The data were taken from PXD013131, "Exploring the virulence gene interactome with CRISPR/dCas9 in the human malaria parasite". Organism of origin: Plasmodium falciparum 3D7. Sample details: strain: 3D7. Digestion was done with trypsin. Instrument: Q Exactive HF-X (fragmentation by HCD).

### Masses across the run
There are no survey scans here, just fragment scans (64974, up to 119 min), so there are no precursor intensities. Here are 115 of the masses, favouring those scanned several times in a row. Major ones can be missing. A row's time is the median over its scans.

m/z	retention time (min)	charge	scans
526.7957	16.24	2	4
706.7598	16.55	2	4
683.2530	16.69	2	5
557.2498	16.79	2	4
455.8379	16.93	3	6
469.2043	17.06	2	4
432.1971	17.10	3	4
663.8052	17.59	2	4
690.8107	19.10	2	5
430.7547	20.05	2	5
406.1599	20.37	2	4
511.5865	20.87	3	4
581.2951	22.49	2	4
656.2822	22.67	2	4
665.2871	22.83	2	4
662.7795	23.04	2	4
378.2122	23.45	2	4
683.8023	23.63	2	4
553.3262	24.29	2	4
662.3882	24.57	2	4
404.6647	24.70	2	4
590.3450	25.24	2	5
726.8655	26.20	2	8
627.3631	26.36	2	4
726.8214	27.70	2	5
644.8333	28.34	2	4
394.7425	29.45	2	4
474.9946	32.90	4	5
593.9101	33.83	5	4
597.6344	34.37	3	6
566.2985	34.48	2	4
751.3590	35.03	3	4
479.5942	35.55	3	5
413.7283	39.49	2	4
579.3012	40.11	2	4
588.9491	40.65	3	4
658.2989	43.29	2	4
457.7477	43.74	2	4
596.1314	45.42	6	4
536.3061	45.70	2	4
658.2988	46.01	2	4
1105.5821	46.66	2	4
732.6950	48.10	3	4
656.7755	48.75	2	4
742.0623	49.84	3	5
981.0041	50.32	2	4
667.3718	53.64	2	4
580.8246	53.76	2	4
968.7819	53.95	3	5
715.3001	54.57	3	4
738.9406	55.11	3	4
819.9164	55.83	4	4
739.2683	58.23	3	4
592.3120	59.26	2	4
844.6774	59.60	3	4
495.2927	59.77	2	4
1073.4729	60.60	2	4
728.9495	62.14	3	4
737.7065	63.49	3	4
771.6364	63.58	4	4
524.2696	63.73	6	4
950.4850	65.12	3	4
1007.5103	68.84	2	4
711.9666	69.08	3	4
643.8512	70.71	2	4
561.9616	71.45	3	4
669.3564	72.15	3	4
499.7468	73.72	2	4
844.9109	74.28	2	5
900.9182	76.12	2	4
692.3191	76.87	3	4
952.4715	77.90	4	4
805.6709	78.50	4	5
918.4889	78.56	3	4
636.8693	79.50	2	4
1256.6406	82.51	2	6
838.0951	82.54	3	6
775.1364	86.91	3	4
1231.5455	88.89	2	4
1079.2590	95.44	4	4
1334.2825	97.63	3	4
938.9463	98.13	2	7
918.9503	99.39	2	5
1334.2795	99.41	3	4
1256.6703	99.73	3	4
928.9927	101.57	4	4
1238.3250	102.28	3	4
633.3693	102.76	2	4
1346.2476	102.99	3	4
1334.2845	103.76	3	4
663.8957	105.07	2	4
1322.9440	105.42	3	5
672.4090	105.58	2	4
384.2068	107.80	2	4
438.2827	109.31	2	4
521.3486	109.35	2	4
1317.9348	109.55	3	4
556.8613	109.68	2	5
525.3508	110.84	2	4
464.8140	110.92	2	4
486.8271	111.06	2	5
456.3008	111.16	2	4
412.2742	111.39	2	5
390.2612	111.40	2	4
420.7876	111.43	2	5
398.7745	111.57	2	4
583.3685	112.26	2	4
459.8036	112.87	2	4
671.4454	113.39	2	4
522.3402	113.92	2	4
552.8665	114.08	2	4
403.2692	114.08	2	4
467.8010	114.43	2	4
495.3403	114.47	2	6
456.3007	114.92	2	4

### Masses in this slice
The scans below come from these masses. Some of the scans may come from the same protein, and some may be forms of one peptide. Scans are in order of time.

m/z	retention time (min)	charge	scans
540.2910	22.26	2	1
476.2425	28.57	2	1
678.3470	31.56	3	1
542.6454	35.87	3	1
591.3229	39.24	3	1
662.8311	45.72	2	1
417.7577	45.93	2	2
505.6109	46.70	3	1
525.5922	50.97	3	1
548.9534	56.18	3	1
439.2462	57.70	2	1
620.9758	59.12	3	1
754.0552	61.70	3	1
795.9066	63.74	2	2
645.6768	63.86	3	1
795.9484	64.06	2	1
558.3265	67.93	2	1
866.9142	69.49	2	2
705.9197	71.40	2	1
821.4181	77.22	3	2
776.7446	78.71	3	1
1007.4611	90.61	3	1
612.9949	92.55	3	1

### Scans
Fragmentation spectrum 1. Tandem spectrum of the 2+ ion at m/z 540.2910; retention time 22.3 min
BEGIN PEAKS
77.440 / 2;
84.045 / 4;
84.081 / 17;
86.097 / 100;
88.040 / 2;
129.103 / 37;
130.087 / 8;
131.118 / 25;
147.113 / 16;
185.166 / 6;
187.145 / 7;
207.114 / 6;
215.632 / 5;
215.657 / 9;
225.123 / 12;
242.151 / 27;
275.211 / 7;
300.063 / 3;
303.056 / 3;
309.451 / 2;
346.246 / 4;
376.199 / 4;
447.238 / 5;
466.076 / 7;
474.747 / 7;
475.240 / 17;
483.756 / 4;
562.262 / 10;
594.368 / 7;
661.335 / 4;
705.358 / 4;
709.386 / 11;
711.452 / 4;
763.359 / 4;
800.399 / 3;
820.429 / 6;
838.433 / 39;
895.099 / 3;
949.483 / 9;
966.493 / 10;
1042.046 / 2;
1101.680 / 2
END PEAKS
Sequence: IQEDTFAKK [confident, 99%]
Ion assignments: E-H2O immonium = 84.05, K-NH3 immonium = 84.08, L/I immonium = 86.10, D immonium = 88.04, y1-H2O = 129.10, y1-NH3 = 130.09, y1 = 147.11, b2-NH3 = 225.12, b2 = 242.15, y2 = 275.21, y3 = 346.25, y8-H2O^2 = 474.75, y8-NH3^2 = 475.24, y8^2 = 483.76, y5 = 594.37, y6 = 709.39, y7-H2O = 820.43, y7 = 838.43, y8 = 966.49

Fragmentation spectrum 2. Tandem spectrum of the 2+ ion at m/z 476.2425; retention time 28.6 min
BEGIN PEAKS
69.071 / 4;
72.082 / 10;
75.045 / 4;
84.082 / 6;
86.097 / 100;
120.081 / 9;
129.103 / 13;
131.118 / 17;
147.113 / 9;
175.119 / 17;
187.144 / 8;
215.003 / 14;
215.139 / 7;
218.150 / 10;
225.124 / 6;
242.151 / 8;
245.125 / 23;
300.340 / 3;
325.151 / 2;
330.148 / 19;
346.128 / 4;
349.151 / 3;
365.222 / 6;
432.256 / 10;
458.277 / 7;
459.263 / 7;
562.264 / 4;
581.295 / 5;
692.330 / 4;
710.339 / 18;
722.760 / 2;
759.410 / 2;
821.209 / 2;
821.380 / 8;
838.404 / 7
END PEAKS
Against scan 1, this peptide measures about 128.10 Da lighter. Recurring here: scan 1's b2 and y1. Shifted by that mass: that scan's y3 to 218.15 (y2 here), y6 to 581.30 (y5 here), y7 to 710.34 (y6 here), y8 to 838.40 (y7 here).
Sequence: IQEDTFAK [confident, 99%]
Ion assignments: K-NH3 immonium = 84.08, L/I immonium = 86.10, F immonium = 120.08, y1-H2O = 129.10, y1 = 147.11, y2 = 218.15, b2-NH3 = 225.12, b2 = 242.15, int. EDT = 346.13, y3 = 365.22, y5 = 581.30, y6-H2O = 692.33, y6 = 710.34, y7-NH3 = 821.38, y7 = 838.40

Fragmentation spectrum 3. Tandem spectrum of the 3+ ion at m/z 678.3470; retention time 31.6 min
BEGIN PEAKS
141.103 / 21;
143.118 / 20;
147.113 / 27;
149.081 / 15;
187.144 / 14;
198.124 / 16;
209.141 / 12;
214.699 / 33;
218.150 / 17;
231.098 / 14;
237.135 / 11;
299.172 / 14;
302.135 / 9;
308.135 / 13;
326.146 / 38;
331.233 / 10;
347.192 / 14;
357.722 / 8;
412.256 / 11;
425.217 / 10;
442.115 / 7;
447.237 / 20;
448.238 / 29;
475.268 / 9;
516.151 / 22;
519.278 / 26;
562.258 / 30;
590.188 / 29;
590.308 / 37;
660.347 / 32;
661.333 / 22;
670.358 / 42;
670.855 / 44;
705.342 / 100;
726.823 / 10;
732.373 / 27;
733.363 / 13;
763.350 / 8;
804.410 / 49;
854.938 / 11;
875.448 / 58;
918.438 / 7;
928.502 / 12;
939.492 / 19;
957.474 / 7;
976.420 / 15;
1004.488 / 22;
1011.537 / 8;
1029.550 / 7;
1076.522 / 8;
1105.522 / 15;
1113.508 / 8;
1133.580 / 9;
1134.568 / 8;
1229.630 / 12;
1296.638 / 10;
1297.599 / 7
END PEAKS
Sequence: TSHVAQIYGHEDNIHLAK [confident, 99%]
Ion assignments: y1 = 147.11, y2 = 218.15, b3-H2O = 308.14, b3 = 326.15, y3 = 331.23, b4 = 425.22, b13^2 = 726.82, y8 = 939.49, b9 = 957.47, b10-H2O = 1076.52, y10 = 1133.58, y11 = 1296.64

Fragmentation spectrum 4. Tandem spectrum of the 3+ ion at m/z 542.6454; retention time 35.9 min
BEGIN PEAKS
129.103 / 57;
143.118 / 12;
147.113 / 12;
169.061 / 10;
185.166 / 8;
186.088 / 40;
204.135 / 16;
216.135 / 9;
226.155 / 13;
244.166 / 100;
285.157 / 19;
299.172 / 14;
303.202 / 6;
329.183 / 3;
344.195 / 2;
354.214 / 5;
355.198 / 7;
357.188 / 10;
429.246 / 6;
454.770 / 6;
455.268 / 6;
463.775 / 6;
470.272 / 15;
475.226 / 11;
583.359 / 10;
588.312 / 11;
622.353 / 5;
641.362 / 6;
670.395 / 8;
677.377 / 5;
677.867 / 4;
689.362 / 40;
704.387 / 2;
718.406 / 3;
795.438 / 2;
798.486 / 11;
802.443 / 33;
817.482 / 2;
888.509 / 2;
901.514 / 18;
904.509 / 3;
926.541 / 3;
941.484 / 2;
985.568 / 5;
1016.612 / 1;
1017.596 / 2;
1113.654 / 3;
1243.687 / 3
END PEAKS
Sequence: KGVNEIPGLTDKAVGK [probable, 90%]
Ion assignments: y1-H2O = 129.10, y1 = 147.11, y2 = 204.14, y3 = 303.20, b9^2 = 454.77, b9^2+i = 455.27, b6 = 641.36, y7 = 718.41, b8 = 795.44, y9 = 888.51, y10 = 985.57

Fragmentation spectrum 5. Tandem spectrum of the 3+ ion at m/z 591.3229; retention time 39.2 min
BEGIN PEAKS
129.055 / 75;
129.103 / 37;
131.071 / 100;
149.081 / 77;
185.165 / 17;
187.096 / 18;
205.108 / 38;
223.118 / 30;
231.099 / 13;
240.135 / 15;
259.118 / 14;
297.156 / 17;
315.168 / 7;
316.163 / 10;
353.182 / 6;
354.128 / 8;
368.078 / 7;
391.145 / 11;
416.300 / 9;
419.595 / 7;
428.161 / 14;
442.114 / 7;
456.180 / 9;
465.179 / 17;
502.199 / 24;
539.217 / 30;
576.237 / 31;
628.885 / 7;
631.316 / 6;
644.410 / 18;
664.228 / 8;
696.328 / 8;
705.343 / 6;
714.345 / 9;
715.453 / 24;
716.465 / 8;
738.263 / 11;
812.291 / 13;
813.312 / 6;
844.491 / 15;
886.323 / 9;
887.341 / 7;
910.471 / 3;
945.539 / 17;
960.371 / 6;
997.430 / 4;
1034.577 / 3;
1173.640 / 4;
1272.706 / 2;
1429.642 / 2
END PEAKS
Sequence: EKQNVDITEADIIRK [probable, 90%]
Ion assignments: y1-H2O = 129.10, b2-H2O = 240.14, y3 = 416.30, y5 = 644.41, b6-H2O = 696.33, b6 = 714.35, y6 = 715.45, y7 = 844.49, b8-H2O = 910.47, y8 = 945.54, y10 = 1173.64

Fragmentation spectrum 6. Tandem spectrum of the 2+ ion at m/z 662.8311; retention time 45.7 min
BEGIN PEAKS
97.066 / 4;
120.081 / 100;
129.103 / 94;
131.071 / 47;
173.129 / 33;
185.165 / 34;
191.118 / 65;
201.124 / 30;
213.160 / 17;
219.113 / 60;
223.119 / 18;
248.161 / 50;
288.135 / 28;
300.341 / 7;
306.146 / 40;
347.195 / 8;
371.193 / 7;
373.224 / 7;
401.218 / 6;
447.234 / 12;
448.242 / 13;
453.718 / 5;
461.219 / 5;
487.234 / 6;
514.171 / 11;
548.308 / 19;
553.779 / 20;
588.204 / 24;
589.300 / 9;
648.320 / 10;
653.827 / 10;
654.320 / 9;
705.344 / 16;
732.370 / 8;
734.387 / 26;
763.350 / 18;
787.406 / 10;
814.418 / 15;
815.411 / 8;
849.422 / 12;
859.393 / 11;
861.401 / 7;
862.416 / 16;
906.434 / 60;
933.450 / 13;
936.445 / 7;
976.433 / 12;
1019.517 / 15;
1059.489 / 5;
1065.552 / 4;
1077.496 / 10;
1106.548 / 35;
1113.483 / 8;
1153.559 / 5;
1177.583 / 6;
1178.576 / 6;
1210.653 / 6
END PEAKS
Sequence: FASLGDWGKDTK [confident, 99%]
Ion assignments: F immonium = 120.08, y1-H2O = 129.10, int. SL-CO = 173.13, a2 = 191.12, int. SL = 201.12, b2 = 219.11, y2 = 248.16, b3-H2O = 288.14, b3 = 306.15, b4-H2O = 401.22, y8^2 = 453.72, int. DWGK = 487.23, y5 = 548.31, y10^2 = 553.78, y11^2 = 589.30, prec-H2O^2 = 653.83, prec-NH3^2 = 654.32, y6 = 734.39, y7 = 849.42, y8 = 906.43, y9 = 1019.52, b10-H2O = 1059.49, b10 = 1077.50, y10 = 1106.55, y11 = 1177.58

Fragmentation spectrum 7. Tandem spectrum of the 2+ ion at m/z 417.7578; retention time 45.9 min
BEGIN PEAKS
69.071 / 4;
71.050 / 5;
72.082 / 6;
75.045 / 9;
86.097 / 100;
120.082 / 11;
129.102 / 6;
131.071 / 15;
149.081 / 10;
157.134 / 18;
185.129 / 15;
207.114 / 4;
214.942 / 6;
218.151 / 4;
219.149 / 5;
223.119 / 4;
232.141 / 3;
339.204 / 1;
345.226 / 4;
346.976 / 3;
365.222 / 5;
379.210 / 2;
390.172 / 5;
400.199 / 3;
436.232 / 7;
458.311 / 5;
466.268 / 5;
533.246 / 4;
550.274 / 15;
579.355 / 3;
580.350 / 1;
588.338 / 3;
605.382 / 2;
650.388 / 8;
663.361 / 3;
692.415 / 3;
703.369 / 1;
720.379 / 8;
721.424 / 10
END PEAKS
Sequence: IAALTFAK [confident, 99%]
Ion assignments: L/I immonium = 86.10, F immonium = 120.08, y1-H2O = 129.10, a2 = 157.13, b2 = 185.13, y2 = 218.15, y3 = 365.22, y4 = 466.27, y5 = 579.36, y6 = 650.39, y7 = 721.42

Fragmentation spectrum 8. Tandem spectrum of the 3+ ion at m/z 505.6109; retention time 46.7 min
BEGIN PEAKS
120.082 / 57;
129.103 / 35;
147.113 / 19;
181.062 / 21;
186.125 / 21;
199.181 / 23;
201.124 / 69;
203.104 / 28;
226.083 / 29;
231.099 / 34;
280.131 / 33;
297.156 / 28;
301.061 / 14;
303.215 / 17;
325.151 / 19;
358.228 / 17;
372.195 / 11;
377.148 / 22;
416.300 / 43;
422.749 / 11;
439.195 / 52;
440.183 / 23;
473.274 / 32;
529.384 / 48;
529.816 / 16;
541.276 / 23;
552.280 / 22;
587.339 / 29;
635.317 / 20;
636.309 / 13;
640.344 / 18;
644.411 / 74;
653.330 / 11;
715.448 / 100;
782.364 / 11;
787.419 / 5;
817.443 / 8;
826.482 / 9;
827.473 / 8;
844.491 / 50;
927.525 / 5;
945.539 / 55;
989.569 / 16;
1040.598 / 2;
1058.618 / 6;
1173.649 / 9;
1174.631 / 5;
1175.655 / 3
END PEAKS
Relative to scan 5, this peptide measures about 257.14 Da lighter. Recurring here: scan 5's y3, y5, y6, y7, y8 and y10.
Sequence: QNVDITEADIIRK [confident, 99%]
Ion assignments: y1-H2O = 129.10, y1 = 147.11, int. TE-CO = 203.10, b2-NH3 = 226.08, int. TE = 231.10, y2 = 303.22, b3-NH3 = 325.15, y6^2 = 358.23, y3 = 416.30, y7^2 = 422.75, b4-H2O = 439.20, b4-NH3 = 440.18, y8^2 = 473.27, y4 = 529.38, y9^2 = 529.82, b5-H2O = 552.28, y5 = 644.41, b6-H2O = 653.33, y6 = 715.45, b7-H2O = 782.36, y7-H2O = 826.48, y7 = 844.49, y8-H2O = 927.53, y8 = 945.54, y9 = 1058.62, y10 = 1173.65

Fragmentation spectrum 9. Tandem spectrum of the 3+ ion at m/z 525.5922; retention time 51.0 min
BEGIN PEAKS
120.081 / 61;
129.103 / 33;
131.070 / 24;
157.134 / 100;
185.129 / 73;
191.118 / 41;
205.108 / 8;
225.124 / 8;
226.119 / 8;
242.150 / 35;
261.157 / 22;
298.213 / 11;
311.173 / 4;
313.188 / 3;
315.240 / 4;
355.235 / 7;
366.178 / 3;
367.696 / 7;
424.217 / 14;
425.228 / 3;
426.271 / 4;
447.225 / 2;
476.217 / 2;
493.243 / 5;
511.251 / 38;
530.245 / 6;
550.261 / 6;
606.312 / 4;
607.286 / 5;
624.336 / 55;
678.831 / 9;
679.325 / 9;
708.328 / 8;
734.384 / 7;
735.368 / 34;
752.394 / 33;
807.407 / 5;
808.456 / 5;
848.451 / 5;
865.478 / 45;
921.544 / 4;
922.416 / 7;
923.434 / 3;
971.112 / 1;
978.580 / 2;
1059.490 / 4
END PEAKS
Sequence: AFPSLHDVTNMQSK [confident, 99%]
Ion assignments: F immonium = 120.08, y1-H2O = 129.10, a2 = 191.12, y4-NH3 = 476.22, y4 = 493.24, y9^2 = 530.25, y5 = 607.29, y12^2 = 678.83, y6 = 708.33, y7 = 807.41, y8 = 922.42, y9 = 1059.49

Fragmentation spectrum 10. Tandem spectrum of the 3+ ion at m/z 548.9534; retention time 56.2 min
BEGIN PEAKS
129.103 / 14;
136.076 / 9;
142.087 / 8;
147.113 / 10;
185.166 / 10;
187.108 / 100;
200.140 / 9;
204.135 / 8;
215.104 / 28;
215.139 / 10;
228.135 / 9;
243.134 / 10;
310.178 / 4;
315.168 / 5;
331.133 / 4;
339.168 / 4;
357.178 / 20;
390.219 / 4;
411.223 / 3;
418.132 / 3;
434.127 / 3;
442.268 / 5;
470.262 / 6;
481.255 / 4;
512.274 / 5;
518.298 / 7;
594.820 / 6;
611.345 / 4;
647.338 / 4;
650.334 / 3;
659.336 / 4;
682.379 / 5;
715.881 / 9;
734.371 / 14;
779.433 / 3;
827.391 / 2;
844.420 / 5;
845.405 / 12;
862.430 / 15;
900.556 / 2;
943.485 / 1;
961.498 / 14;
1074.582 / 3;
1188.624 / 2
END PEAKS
Sequence: DVLENLVQSEGKEGK [confident, 99%]
Ion assignments: y1-H2O = 129.10, y1 = 147.11, a2 = 187.11, int. NL-CO = 200.14, y2 = 204.14, b2 = 215.10, int. LE-CO = 215.14, int. NL = 228.14, int. LE = 243.13, b3-H2O = 310.18, y3-H2O = 315.17, int. LEN-H2O = 339.17, int. LEN = 357.18, int. LENL = 470.26, y9^2 = 481.26, y5 = 518.30, y11^2 = 594.82, y6 = 647.34, y12-H2O^2 = 650.33, y12^2 = 659.34, y13^2 = 715.88, y7 = 734.37, y8-H2O = 844.42, y8-NH3 = 845.41, y8 = 862.43, y9-H2O = 943.49, y9 = 961.50, y10 = 1074.58, y11 = 1188.62

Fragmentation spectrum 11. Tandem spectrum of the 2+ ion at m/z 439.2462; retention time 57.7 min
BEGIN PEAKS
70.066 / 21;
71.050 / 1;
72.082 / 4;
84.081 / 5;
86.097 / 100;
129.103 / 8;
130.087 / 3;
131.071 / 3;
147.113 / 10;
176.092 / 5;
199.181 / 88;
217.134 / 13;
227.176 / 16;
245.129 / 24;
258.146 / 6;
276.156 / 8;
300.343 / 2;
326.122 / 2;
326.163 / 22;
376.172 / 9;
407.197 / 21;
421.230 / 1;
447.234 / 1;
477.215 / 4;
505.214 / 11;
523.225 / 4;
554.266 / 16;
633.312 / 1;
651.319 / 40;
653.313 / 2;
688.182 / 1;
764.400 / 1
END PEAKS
Sequence: LLPFMEK [confident, 99%]
Ion assignments: P immonium = 70.07, K-NH3 immonium = 84.08, L/I immonium = 86.10, y1-H2O = 129.10, y1-NH3 = 130.09, y1 = 147.11, a2 = 199.18, int. PF-CO = 217.13, b2 = 227.18, int. PF = 245.13, y2-H2O = 258.15, y2 = 276.16, y5^2 = 326.16, int. PFM = 376.17, y3 = 407.20, int. PFME = 505.21, y4 = 554.27, y5-H2O = 633.31, y5 = 651.32, y6 = 764.40

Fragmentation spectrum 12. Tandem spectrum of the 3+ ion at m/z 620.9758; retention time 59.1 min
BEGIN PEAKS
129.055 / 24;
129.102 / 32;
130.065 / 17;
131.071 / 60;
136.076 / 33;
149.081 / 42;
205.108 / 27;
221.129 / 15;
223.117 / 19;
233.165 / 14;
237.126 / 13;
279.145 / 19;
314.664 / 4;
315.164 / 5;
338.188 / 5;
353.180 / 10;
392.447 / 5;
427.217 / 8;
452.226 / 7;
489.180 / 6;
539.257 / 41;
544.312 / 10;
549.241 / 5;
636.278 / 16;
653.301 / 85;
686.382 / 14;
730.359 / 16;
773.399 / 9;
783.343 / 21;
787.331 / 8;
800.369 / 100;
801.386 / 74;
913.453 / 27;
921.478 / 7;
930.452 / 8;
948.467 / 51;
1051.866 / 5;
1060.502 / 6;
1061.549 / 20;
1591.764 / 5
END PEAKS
Sequence: KLTEEEAFLFNSNYR [confident, 99%]
Ion assignments: Y immonium = 136.08, y2 = 338.19, y3 = 452.23, int. TEEE = 489.18, y4 = 539.26, y5-NH3 = 636.28, y5 = 653.30, b6 = 730.36, a7 = 773.40, y6-NH3 = 783.34, y6 = 800.37, b7 = 801.39, y7 = 913.45, b8-H2O = 930.45, b8 = 948.47, b9 = 1061.55

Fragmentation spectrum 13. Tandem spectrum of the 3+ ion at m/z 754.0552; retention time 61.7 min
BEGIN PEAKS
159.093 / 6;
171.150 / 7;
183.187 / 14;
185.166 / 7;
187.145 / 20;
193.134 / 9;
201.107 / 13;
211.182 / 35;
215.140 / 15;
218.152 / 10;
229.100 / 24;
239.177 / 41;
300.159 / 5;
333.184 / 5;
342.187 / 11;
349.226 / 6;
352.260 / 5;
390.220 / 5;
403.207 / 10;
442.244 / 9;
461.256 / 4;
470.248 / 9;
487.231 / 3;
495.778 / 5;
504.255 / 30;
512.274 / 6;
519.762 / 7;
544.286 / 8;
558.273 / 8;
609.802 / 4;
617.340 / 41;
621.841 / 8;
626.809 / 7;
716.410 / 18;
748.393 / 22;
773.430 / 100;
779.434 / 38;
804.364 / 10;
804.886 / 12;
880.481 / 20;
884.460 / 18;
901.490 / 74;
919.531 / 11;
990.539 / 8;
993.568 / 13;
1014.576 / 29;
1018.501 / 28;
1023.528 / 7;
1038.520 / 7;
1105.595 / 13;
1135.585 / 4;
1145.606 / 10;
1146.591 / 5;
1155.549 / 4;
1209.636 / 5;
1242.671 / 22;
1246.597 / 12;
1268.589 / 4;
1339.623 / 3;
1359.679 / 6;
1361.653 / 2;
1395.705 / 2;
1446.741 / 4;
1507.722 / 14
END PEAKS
Sequence: ITGGNDKQGFPMIQGVLTNNR [confident, 99%]
Ion assignments: a2 = 187.15, int. PM-CO = 201.11, b2 = 215.14, int. PM = 229.10, int. PMI = 342.19, y3 = 403.21, y8-H2O^2 = 442.24, int. KQGF = 461.26, int. PMIQ = 470.25, y4-NH3 = 487.23, y4 = 504.26, y5 = 617.34, y11^2 = 621.84, y6 = 716.41, y7 = 773.43, y8-NH3 = 884.46, y8 = 901.49, y9 = 1014.58, b10 = 1018.50, y19^2 = 1023.53, y10 = 1145.61, y11 = 1242.67, b12 = 1246.60, b13 = 1359.68

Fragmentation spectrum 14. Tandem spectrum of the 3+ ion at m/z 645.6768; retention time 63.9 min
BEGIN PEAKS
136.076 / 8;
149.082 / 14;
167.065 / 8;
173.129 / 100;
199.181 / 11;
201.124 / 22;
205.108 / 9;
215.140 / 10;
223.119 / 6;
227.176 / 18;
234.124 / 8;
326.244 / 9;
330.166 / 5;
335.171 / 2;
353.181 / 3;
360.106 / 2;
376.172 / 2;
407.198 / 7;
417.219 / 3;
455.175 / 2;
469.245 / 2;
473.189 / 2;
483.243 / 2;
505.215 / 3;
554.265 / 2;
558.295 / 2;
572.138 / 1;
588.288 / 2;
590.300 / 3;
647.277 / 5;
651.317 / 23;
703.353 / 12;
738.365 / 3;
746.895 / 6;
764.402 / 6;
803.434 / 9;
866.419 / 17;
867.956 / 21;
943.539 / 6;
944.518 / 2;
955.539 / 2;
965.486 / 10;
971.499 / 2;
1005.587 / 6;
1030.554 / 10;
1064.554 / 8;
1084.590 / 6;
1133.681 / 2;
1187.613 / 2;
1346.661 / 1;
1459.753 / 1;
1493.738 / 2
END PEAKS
Compared with scan 11, this peptide measures about 1057.53 Da heavier. Shared peaks include scan 11's y3, y4, y5 and y6.
Sequence: SIEIDDEKKLLPFMEK [confident, 99%]
Ion assignments: a2 = 173.13, int. LL-CO = 199.18, b2 = 201.12, int. LL = 227.18, b3 = 330.17, int. DDE = 360.11, int. PFM = 376.17, y3 = 407.20, int. EIDD = 473.19, int. PFME = 505.22, y4 = 554.27, y5 = 651.32, y12^2 = 746.90, y6 = 764.40, y13^2 = 803.43, y14^2 = 867.96, y8 = 1005.59, y9 = 1133.68

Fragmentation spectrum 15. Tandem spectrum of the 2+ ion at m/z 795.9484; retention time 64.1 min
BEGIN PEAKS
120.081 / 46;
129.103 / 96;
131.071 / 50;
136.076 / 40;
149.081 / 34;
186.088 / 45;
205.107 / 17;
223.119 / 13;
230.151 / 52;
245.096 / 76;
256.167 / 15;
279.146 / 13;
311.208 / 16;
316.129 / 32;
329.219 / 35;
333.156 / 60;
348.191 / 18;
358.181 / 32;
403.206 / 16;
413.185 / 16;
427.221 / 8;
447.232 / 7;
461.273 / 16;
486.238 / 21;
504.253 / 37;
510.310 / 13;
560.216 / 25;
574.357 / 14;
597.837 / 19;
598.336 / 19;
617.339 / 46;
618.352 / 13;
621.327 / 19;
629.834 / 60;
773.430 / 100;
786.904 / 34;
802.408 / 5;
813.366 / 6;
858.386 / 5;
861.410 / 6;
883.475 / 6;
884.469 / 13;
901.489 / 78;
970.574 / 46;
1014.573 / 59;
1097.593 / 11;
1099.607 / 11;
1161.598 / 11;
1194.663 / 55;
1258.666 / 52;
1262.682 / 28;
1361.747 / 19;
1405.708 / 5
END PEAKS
Sequence: TKVYEPLWLIGSGK [confident, 99%]
Ion assignments: y1-H2O = 129.10, Y immonium = 136.08, b2 = 230.15, b3-H2O = 311.21, b3 = 329.22, y4 = 348.19, y5 = 461.27, y6 = 574.36, b5 = 621.33, y9 = 970.57, y11 = 1262.68, y12 = 1361.75
Another precursor seems to contribute: QGFPM(+15.99)IQGVLTNNR (2+), giving b2 = 186.09, b3 = 333.16, y3 = 403.21, y4 = 504.25, y5 = 617.34, y7 = 773.43, y8 = 901.49, y9 = 1014.57, y11 = 1258.67

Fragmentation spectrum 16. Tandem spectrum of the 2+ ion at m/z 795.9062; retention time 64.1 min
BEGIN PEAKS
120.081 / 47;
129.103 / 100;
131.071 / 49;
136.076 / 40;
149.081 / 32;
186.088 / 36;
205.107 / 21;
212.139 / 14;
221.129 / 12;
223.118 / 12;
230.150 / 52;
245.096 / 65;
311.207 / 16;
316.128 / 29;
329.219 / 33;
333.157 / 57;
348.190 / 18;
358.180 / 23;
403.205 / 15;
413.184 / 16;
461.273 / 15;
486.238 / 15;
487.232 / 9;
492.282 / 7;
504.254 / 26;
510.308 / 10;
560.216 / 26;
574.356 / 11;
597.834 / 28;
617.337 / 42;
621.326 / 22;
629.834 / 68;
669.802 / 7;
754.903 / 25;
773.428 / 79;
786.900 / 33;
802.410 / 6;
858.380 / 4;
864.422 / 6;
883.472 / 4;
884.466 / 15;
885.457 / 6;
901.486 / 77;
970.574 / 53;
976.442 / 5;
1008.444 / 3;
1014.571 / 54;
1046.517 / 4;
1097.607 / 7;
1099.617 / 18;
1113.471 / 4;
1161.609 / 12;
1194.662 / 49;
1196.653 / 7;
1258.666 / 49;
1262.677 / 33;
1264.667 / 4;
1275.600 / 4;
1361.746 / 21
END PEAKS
Relative to scan 13, this peptide measures about 669.35 Da lighter. Recurring here: that scan's y3, y4, y5, y7, y8 and y9.
Sequence: QGFPM(+15.99)IQGVLTNNR [confident, 99%]
Ion assignments: F immonium = 120.08, b2 = 186.09, int. PM(+15.99) = 245.10, b3-NH3 = 316.13, b3 = 333.16, int. PM(+15.99)I = 358.18, y3 = 403.21, b4-NH3 = 413.18, y4-H2O = 486.24, y4-NH3 = 487.23, y4 = 504.25, b5-NH3 = 560.22, y11-CH4SO^2 = 597.83, y5 = 617.34, y11-NH3^2 = 621.33, y11^2 = 629.83, y7 = 773.43, prec-H2O^2 = 786.90, b8-NH3 = 858.38, y8-H2O = 883.47, y8-NH3 = 884.47, y8 = 901.49, y9 = 1014.57, y10-CH4SO = 1097.61, y10 = 1161.61, y11-CH4SO = 1194.66, y11 = 1258.67
Another precursor seems to contribute: TKVYEPLWLIGSGK (2+), giving b2 = 230.15, b3 = 329.22, y4 = 348.19, y5 = 461.27, b4 = 492.28, y6 = 574.36, y9 = 970.57, y10 = 1099.62, y11 = 1262.68, y12 = 1361.75

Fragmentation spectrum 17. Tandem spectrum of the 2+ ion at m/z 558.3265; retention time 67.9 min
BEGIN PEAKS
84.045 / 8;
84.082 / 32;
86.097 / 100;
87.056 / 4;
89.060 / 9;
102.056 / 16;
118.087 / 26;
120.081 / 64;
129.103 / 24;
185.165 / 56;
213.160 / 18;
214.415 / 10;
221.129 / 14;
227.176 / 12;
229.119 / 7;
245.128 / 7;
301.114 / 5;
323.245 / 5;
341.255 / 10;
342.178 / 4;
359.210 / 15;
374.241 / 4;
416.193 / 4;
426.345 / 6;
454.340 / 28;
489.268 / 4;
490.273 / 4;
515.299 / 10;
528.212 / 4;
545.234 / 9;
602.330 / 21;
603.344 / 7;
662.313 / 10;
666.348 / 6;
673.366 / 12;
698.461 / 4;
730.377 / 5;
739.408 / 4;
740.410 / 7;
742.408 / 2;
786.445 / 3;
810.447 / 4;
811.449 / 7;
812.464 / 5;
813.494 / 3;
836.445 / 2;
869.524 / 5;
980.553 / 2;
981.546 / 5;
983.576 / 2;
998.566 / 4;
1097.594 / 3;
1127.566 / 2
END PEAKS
Sequence: KLVLPFNGEV [confident, 99%]
Ion assignments: E-H2O immonium = 84.05, K-NH3 immonium = 84.08, L/I immonium = 86.10, N immonium = 87.06, E immonium = 102.06, y1 = 118.09, F immonium = 120.08, int. LV-CO = 185.17, int. LV = 213.16, y2-H2O = 229.12, int. PF = 245.13, int. NGE = 301.11, b3-H2O = 323.25, b3 = 341.26, int. PFNG = 416.19, a4 = 426.35, b4 = 454.34, int. PFNGE = 545.23, y6 = 662.31, b6 = 698.46, b8 = 869.52, b9-H2O = 980.55, b9-NH3 = 981.55, b9 = 998.57

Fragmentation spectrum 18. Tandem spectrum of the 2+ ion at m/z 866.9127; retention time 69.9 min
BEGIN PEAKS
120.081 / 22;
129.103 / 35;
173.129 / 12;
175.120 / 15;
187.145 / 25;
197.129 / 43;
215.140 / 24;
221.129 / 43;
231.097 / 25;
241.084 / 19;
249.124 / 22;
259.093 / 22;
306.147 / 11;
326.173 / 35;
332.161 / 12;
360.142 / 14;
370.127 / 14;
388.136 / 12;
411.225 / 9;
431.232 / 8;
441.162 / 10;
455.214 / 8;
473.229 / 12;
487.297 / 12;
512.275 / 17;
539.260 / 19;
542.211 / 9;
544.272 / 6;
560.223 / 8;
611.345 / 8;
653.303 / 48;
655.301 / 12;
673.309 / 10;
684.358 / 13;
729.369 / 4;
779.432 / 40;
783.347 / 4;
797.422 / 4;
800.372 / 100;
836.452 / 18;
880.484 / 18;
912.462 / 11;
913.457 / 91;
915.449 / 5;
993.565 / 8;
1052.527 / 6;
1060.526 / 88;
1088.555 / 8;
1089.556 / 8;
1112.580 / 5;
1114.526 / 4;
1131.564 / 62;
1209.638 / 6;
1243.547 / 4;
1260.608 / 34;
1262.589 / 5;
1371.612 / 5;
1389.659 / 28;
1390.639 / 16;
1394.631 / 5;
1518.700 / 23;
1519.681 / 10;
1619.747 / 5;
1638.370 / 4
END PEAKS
Compared with scan 12, the neutral mass is about 128.09 Da lighter. Shared peaks include scan 12's y4, y5, y6 and y7.
Sequence: LTEEEAFLFNSNYR [confident, 99%]
Ion assignments: F immonium = 120.08, y1 = 175.12, a2 = 187.15, b2-H2O = 197.13, b2 = 215.14, int. TE = 231.10, int. EE-H2O = 241.08, int. EE = 259.09, b3-H2O = 326.17, int. TEE = 360.14, int. EEE-H2O = 370.13, int. EEE = 388.14, b4-H2O = 455.21, b4 = 473.23, y4 = 539.26, y5 = 653.30, b6-H2O = 655.30, b6 = 673.31, y6-NH3 = 783.35, y6 = 800.37, y7 = 913.46, b8-H2O = 915.45, y8 = 1060.53, y9 = 1131.56, y10 = 1260.61, y11 = 1389.66, y12 = 1518.70, y13 = 1619.75

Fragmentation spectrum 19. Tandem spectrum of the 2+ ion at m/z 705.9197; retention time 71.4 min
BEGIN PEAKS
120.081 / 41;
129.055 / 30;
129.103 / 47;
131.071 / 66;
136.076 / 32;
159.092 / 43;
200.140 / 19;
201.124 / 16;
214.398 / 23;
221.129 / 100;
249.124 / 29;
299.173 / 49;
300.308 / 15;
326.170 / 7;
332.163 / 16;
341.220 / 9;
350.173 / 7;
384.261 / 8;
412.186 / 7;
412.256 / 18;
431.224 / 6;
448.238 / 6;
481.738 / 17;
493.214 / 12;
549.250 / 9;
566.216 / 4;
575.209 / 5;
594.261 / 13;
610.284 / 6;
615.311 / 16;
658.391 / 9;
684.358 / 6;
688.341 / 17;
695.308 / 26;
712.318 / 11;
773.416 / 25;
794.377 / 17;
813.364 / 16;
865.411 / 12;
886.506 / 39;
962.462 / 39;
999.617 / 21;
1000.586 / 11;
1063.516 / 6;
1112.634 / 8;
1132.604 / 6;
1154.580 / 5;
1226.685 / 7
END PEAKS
Sequence: IANLLIDNNGILK [probable, 90%]
Ion assignments: y1-H2O = 129.10, b3 = 299.17, a4 = 384.26, b4 = 412.26, y6 = 658.39, y7 = 773.42, y8 = 886.51

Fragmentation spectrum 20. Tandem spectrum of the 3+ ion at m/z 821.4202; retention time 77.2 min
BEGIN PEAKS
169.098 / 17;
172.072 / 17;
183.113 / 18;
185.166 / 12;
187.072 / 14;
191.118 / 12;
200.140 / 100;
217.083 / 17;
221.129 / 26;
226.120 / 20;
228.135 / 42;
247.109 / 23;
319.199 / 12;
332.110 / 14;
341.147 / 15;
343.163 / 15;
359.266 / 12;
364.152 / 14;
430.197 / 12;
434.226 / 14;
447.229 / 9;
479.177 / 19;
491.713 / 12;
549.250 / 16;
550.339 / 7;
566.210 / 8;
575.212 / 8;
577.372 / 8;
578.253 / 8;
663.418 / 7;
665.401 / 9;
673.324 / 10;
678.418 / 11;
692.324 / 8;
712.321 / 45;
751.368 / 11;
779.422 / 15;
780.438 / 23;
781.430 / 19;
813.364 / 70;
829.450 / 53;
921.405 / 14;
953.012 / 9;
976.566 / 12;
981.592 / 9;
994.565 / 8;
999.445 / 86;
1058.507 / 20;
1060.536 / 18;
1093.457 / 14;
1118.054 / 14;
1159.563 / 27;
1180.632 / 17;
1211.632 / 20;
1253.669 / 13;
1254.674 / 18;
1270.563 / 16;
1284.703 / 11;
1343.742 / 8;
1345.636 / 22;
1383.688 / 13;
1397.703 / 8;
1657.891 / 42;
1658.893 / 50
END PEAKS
Sequence: NLDSEFVPFEEKEIFSLYKK [probable, 90%]
Ion assignments: a2 = 200.14, b2 = 228.14, int. DSE = 332.11, b3 = 343.16, int. SEF = 364.15, b4 = 430.20, int. DSEF = 479.18, y13^2 = 829.45, y18^2 = 1118.05, y13 = 1657.89, y13+i = 1658.89

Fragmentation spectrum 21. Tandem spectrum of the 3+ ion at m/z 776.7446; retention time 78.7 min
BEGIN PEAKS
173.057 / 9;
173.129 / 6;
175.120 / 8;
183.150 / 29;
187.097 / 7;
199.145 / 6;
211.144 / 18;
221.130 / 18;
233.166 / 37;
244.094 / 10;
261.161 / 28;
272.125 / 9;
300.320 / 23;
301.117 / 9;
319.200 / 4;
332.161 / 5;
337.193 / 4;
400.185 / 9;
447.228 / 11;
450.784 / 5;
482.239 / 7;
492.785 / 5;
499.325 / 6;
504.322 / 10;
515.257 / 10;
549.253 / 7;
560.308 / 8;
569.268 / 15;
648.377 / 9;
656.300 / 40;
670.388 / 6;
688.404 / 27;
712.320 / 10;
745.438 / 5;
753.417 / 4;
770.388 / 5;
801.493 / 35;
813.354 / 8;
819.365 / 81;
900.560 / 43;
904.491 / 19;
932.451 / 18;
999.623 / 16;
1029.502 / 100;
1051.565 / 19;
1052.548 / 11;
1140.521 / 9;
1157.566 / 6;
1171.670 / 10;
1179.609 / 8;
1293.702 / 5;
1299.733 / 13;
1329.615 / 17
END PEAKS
Sequence: KIADFIIVVGDQPIYSSGYSR [possible, 50%]; KIADFLIVVGDQPIYSSGYSR [possible, 50%]
The I/L forms fit the peaks equally well.
Ion assignments, taking the likeliest candidate: int. GD = 173.06, y1 = 175.12, int. PI-CO = 183.15, int. VV = 199.15, int. PI = 211.14, int. FI-CO = 233.17, int. DQ = 244.09, int. FI = 261.16, int. VGD = 272.13, int. GDQ = 301.12, int. VGDQ = 400.19, int. IADF = 447.23, b8^2 = 450.78, y4 = 482.24, y9^2 = 515.26, y5 = 569.27, y6 = 656.30, b6-H2O = 670.39, b6 = 688.40, b7 = 801.49, y7 = 819.37, b8 = 900.56, y8 = 932.45, b9 = 999.62, y9 = 1029.50, y10-NH3 = 1140.52, y10 = 1157.57, b11 = 1171.67, b12 = 1299.73, y12 = 1329.62

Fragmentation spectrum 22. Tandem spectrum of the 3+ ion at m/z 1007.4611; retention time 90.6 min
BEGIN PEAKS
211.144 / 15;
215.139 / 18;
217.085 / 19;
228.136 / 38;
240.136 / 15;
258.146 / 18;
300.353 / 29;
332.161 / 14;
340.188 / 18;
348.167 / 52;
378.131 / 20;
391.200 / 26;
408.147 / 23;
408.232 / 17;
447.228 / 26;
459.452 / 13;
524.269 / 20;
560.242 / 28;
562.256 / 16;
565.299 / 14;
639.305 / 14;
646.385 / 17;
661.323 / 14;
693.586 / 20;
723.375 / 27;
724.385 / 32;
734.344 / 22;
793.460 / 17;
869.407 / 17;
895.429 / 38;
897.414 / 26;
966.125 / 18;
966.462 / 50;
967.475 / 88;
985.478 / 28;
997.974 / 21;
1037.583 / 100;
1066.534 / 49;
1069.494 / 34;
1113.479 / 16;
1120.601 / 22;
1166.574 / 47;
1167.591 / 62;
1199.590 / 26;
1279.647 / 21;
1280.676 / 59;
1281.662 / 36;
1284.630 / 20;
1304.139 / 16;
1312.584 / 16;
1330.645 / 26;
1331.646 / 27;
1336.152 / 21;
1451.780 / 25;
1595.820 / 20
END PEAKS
Sequence: NLYEDVYSEEKGDMYM(+15.99)PFFTVLGTR [possible, 60%]; NLYEDVYSEEKGDM(+15.99)YMPFFTVLGTR [unlikely, 25%]
These differ only in where the modification sits.
Ion assignments, taking the likeliest candidate: b2 = 228.14, b3 = 391.20, y6 = 646.39, b6 = 734.34, y7 = 793.46, y9 = 1037.58, b9 = 1113.48, y10-NH3 = 1167.59, y11-NH3 = 1330.65, y11-NH3+i = 1331.65

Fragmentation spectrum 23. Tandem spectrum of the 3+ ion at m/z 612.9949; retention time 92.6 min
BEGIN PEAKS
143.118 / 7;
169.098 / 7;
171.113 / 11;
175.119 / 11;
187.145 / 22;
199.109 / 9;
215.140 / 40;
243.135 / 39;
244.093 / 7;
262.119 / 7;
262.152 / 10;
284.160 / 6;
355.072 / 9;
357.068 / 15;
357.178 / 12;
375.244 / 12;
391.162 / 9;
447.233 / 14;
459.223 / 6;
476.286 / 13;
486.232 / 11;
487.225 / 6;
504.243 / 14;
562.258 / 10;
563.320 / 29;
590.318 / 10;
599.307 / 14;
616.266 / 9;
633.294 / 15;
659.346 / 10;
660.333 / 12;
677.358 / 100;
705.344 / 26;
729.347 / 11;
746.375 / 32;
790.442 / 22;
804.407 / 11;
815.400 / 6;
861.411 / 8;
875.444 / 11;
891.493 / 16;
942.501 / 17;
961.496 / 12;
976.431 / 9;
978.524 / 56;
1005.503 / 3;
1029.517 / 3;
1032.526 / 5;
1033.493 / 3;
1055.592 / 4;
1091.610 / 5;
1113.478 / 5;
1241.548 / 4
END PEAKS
Sequence: IEIENFISTINSTISR [confident, 99%]
Ion assignments: y1 = 175.12, a2 = 215.14, b2 = 243.14, int. EN = 244.09, int. NF = 262.12, y2 = 262.15, int. IEN = 357.18, int. ENF = 391.16, y4 = 476.29, int. IENF = 504.24, y5 = 563.32, b5 = 599.31, y6-H2O = 659.35, y6-NH3 = 660.33, y6 = 677.36, b6-NH3 = 729.35, b6 = 746.38, y7 = 790.44, y8 = 891.49, y9-NH3 = 961.50, y9 = 978.52, b9-H2O = 1029.52, y10 = 1091.61

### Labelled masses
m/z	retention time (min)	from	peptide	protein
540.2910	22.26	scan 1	IQEDTFAKK	PRE-binding protein (Q8IJS7)
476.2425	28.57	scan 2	IQEDTFAK	PRE-binding protein (Q8IJS7)
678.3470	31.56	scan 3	TSHVAQIYGHEDNIHLAK	PRE-binding protein (Q8IJS7)
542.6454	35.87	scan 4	KGVNEIPGLTDKAVGK	40S ribosomal protein S6 (Q8IDR9)
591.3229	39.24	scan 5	EKQNVDITEADIIRK	PRE-binding protein (Q8IJS7)
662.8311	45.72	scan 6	FASLGDWGKDTK	GAP50
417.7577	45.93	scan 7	IAALTFAK	Pfn
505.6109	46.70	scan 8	QNVDITEADIIRK	PRE-binding protein (Q8IJS7)
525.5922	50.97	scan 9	AFPSLHDVTNMQSK	PRE-binding protein (Q8IJS7)
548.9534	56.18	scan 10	DVLENLVQSEGKEGK	PRE-binding protein (Q8IJS7)
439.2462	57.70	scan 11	LLPFMEK	40S ribosomal protein S6 (Q8IDR9)
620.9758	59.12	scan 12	KLTEEEAFLFNSNYR	PRE-binding protein (Q8IJS7)
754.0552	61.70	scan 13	ITGGNDKQGFPMIQGVLTNNR	40S ribosomal protein S6 (Q8IDR9)
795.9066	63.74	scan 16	QGFPM(+15.99)IQGVLTNNR	40S ribosomal protein S6 (Q8IDR9)
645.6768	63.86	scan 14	SIEIDDEKKLLPFMEK	40S ribosomal protein S6 (Q8IDR9)
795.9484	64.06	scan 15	TKVYEPLWLIGSGK	40S ribosomal protein S16, putative (Q8IAX5)
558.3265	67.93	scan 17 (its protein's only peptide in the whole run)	KLVLPFNGEV	ERD2 (rests on one peptide)
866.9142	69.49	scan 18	LTEEEAFLFNSNYR	PRE-binding protein (Q8IJS7)
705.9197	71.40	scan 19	IANLLIDNNGILK	Cyclin-dependent kinase 2 homolog (Q8I1T4)
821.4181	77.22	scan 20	NLDSEFVPFEEKEIFSLYKK	PRE-binding protein (Q8IJS7)
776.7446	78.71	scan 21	KIADFIIVVGDQPIYSSGYSR (I or L uncertain)	GAP50
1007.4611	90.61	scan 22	NLYEDVYSEEKGDMYM(+15.99)PFFTVLGTR (site uncertain)	GAP50
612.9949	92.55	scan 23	IEIENFISTINSTISR	PRE-binding protein (Q8IJS7)

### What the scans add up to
- Scans 1, 2, 3, 5, 8, 9, 10, 12, 18, 20 and 23: 11 peptides of PRE-binding protein (PF3D7_1011800, Q8IJS7). These scans cover residues 290-305, 415-429, 662-681, 735-749, 833-865, 901-909 and 1018-1031 of its 1139 residues.
- Scans 4, 11, 13, 14 and 16: 5 peptides of 40S ribosomal protein S6 (PF3D7_1342000, Q8IDR9). These scans cover residues 15-30, 52-72 and 116-131 of its 306 residues.
- Scans 6, 21 and 22: 3 peptides of Glideosome-associated protein 50 (GAP50, Q8I2X3). These scans cover residues 29-40, 82-106 and 211-231 of its 396 residues.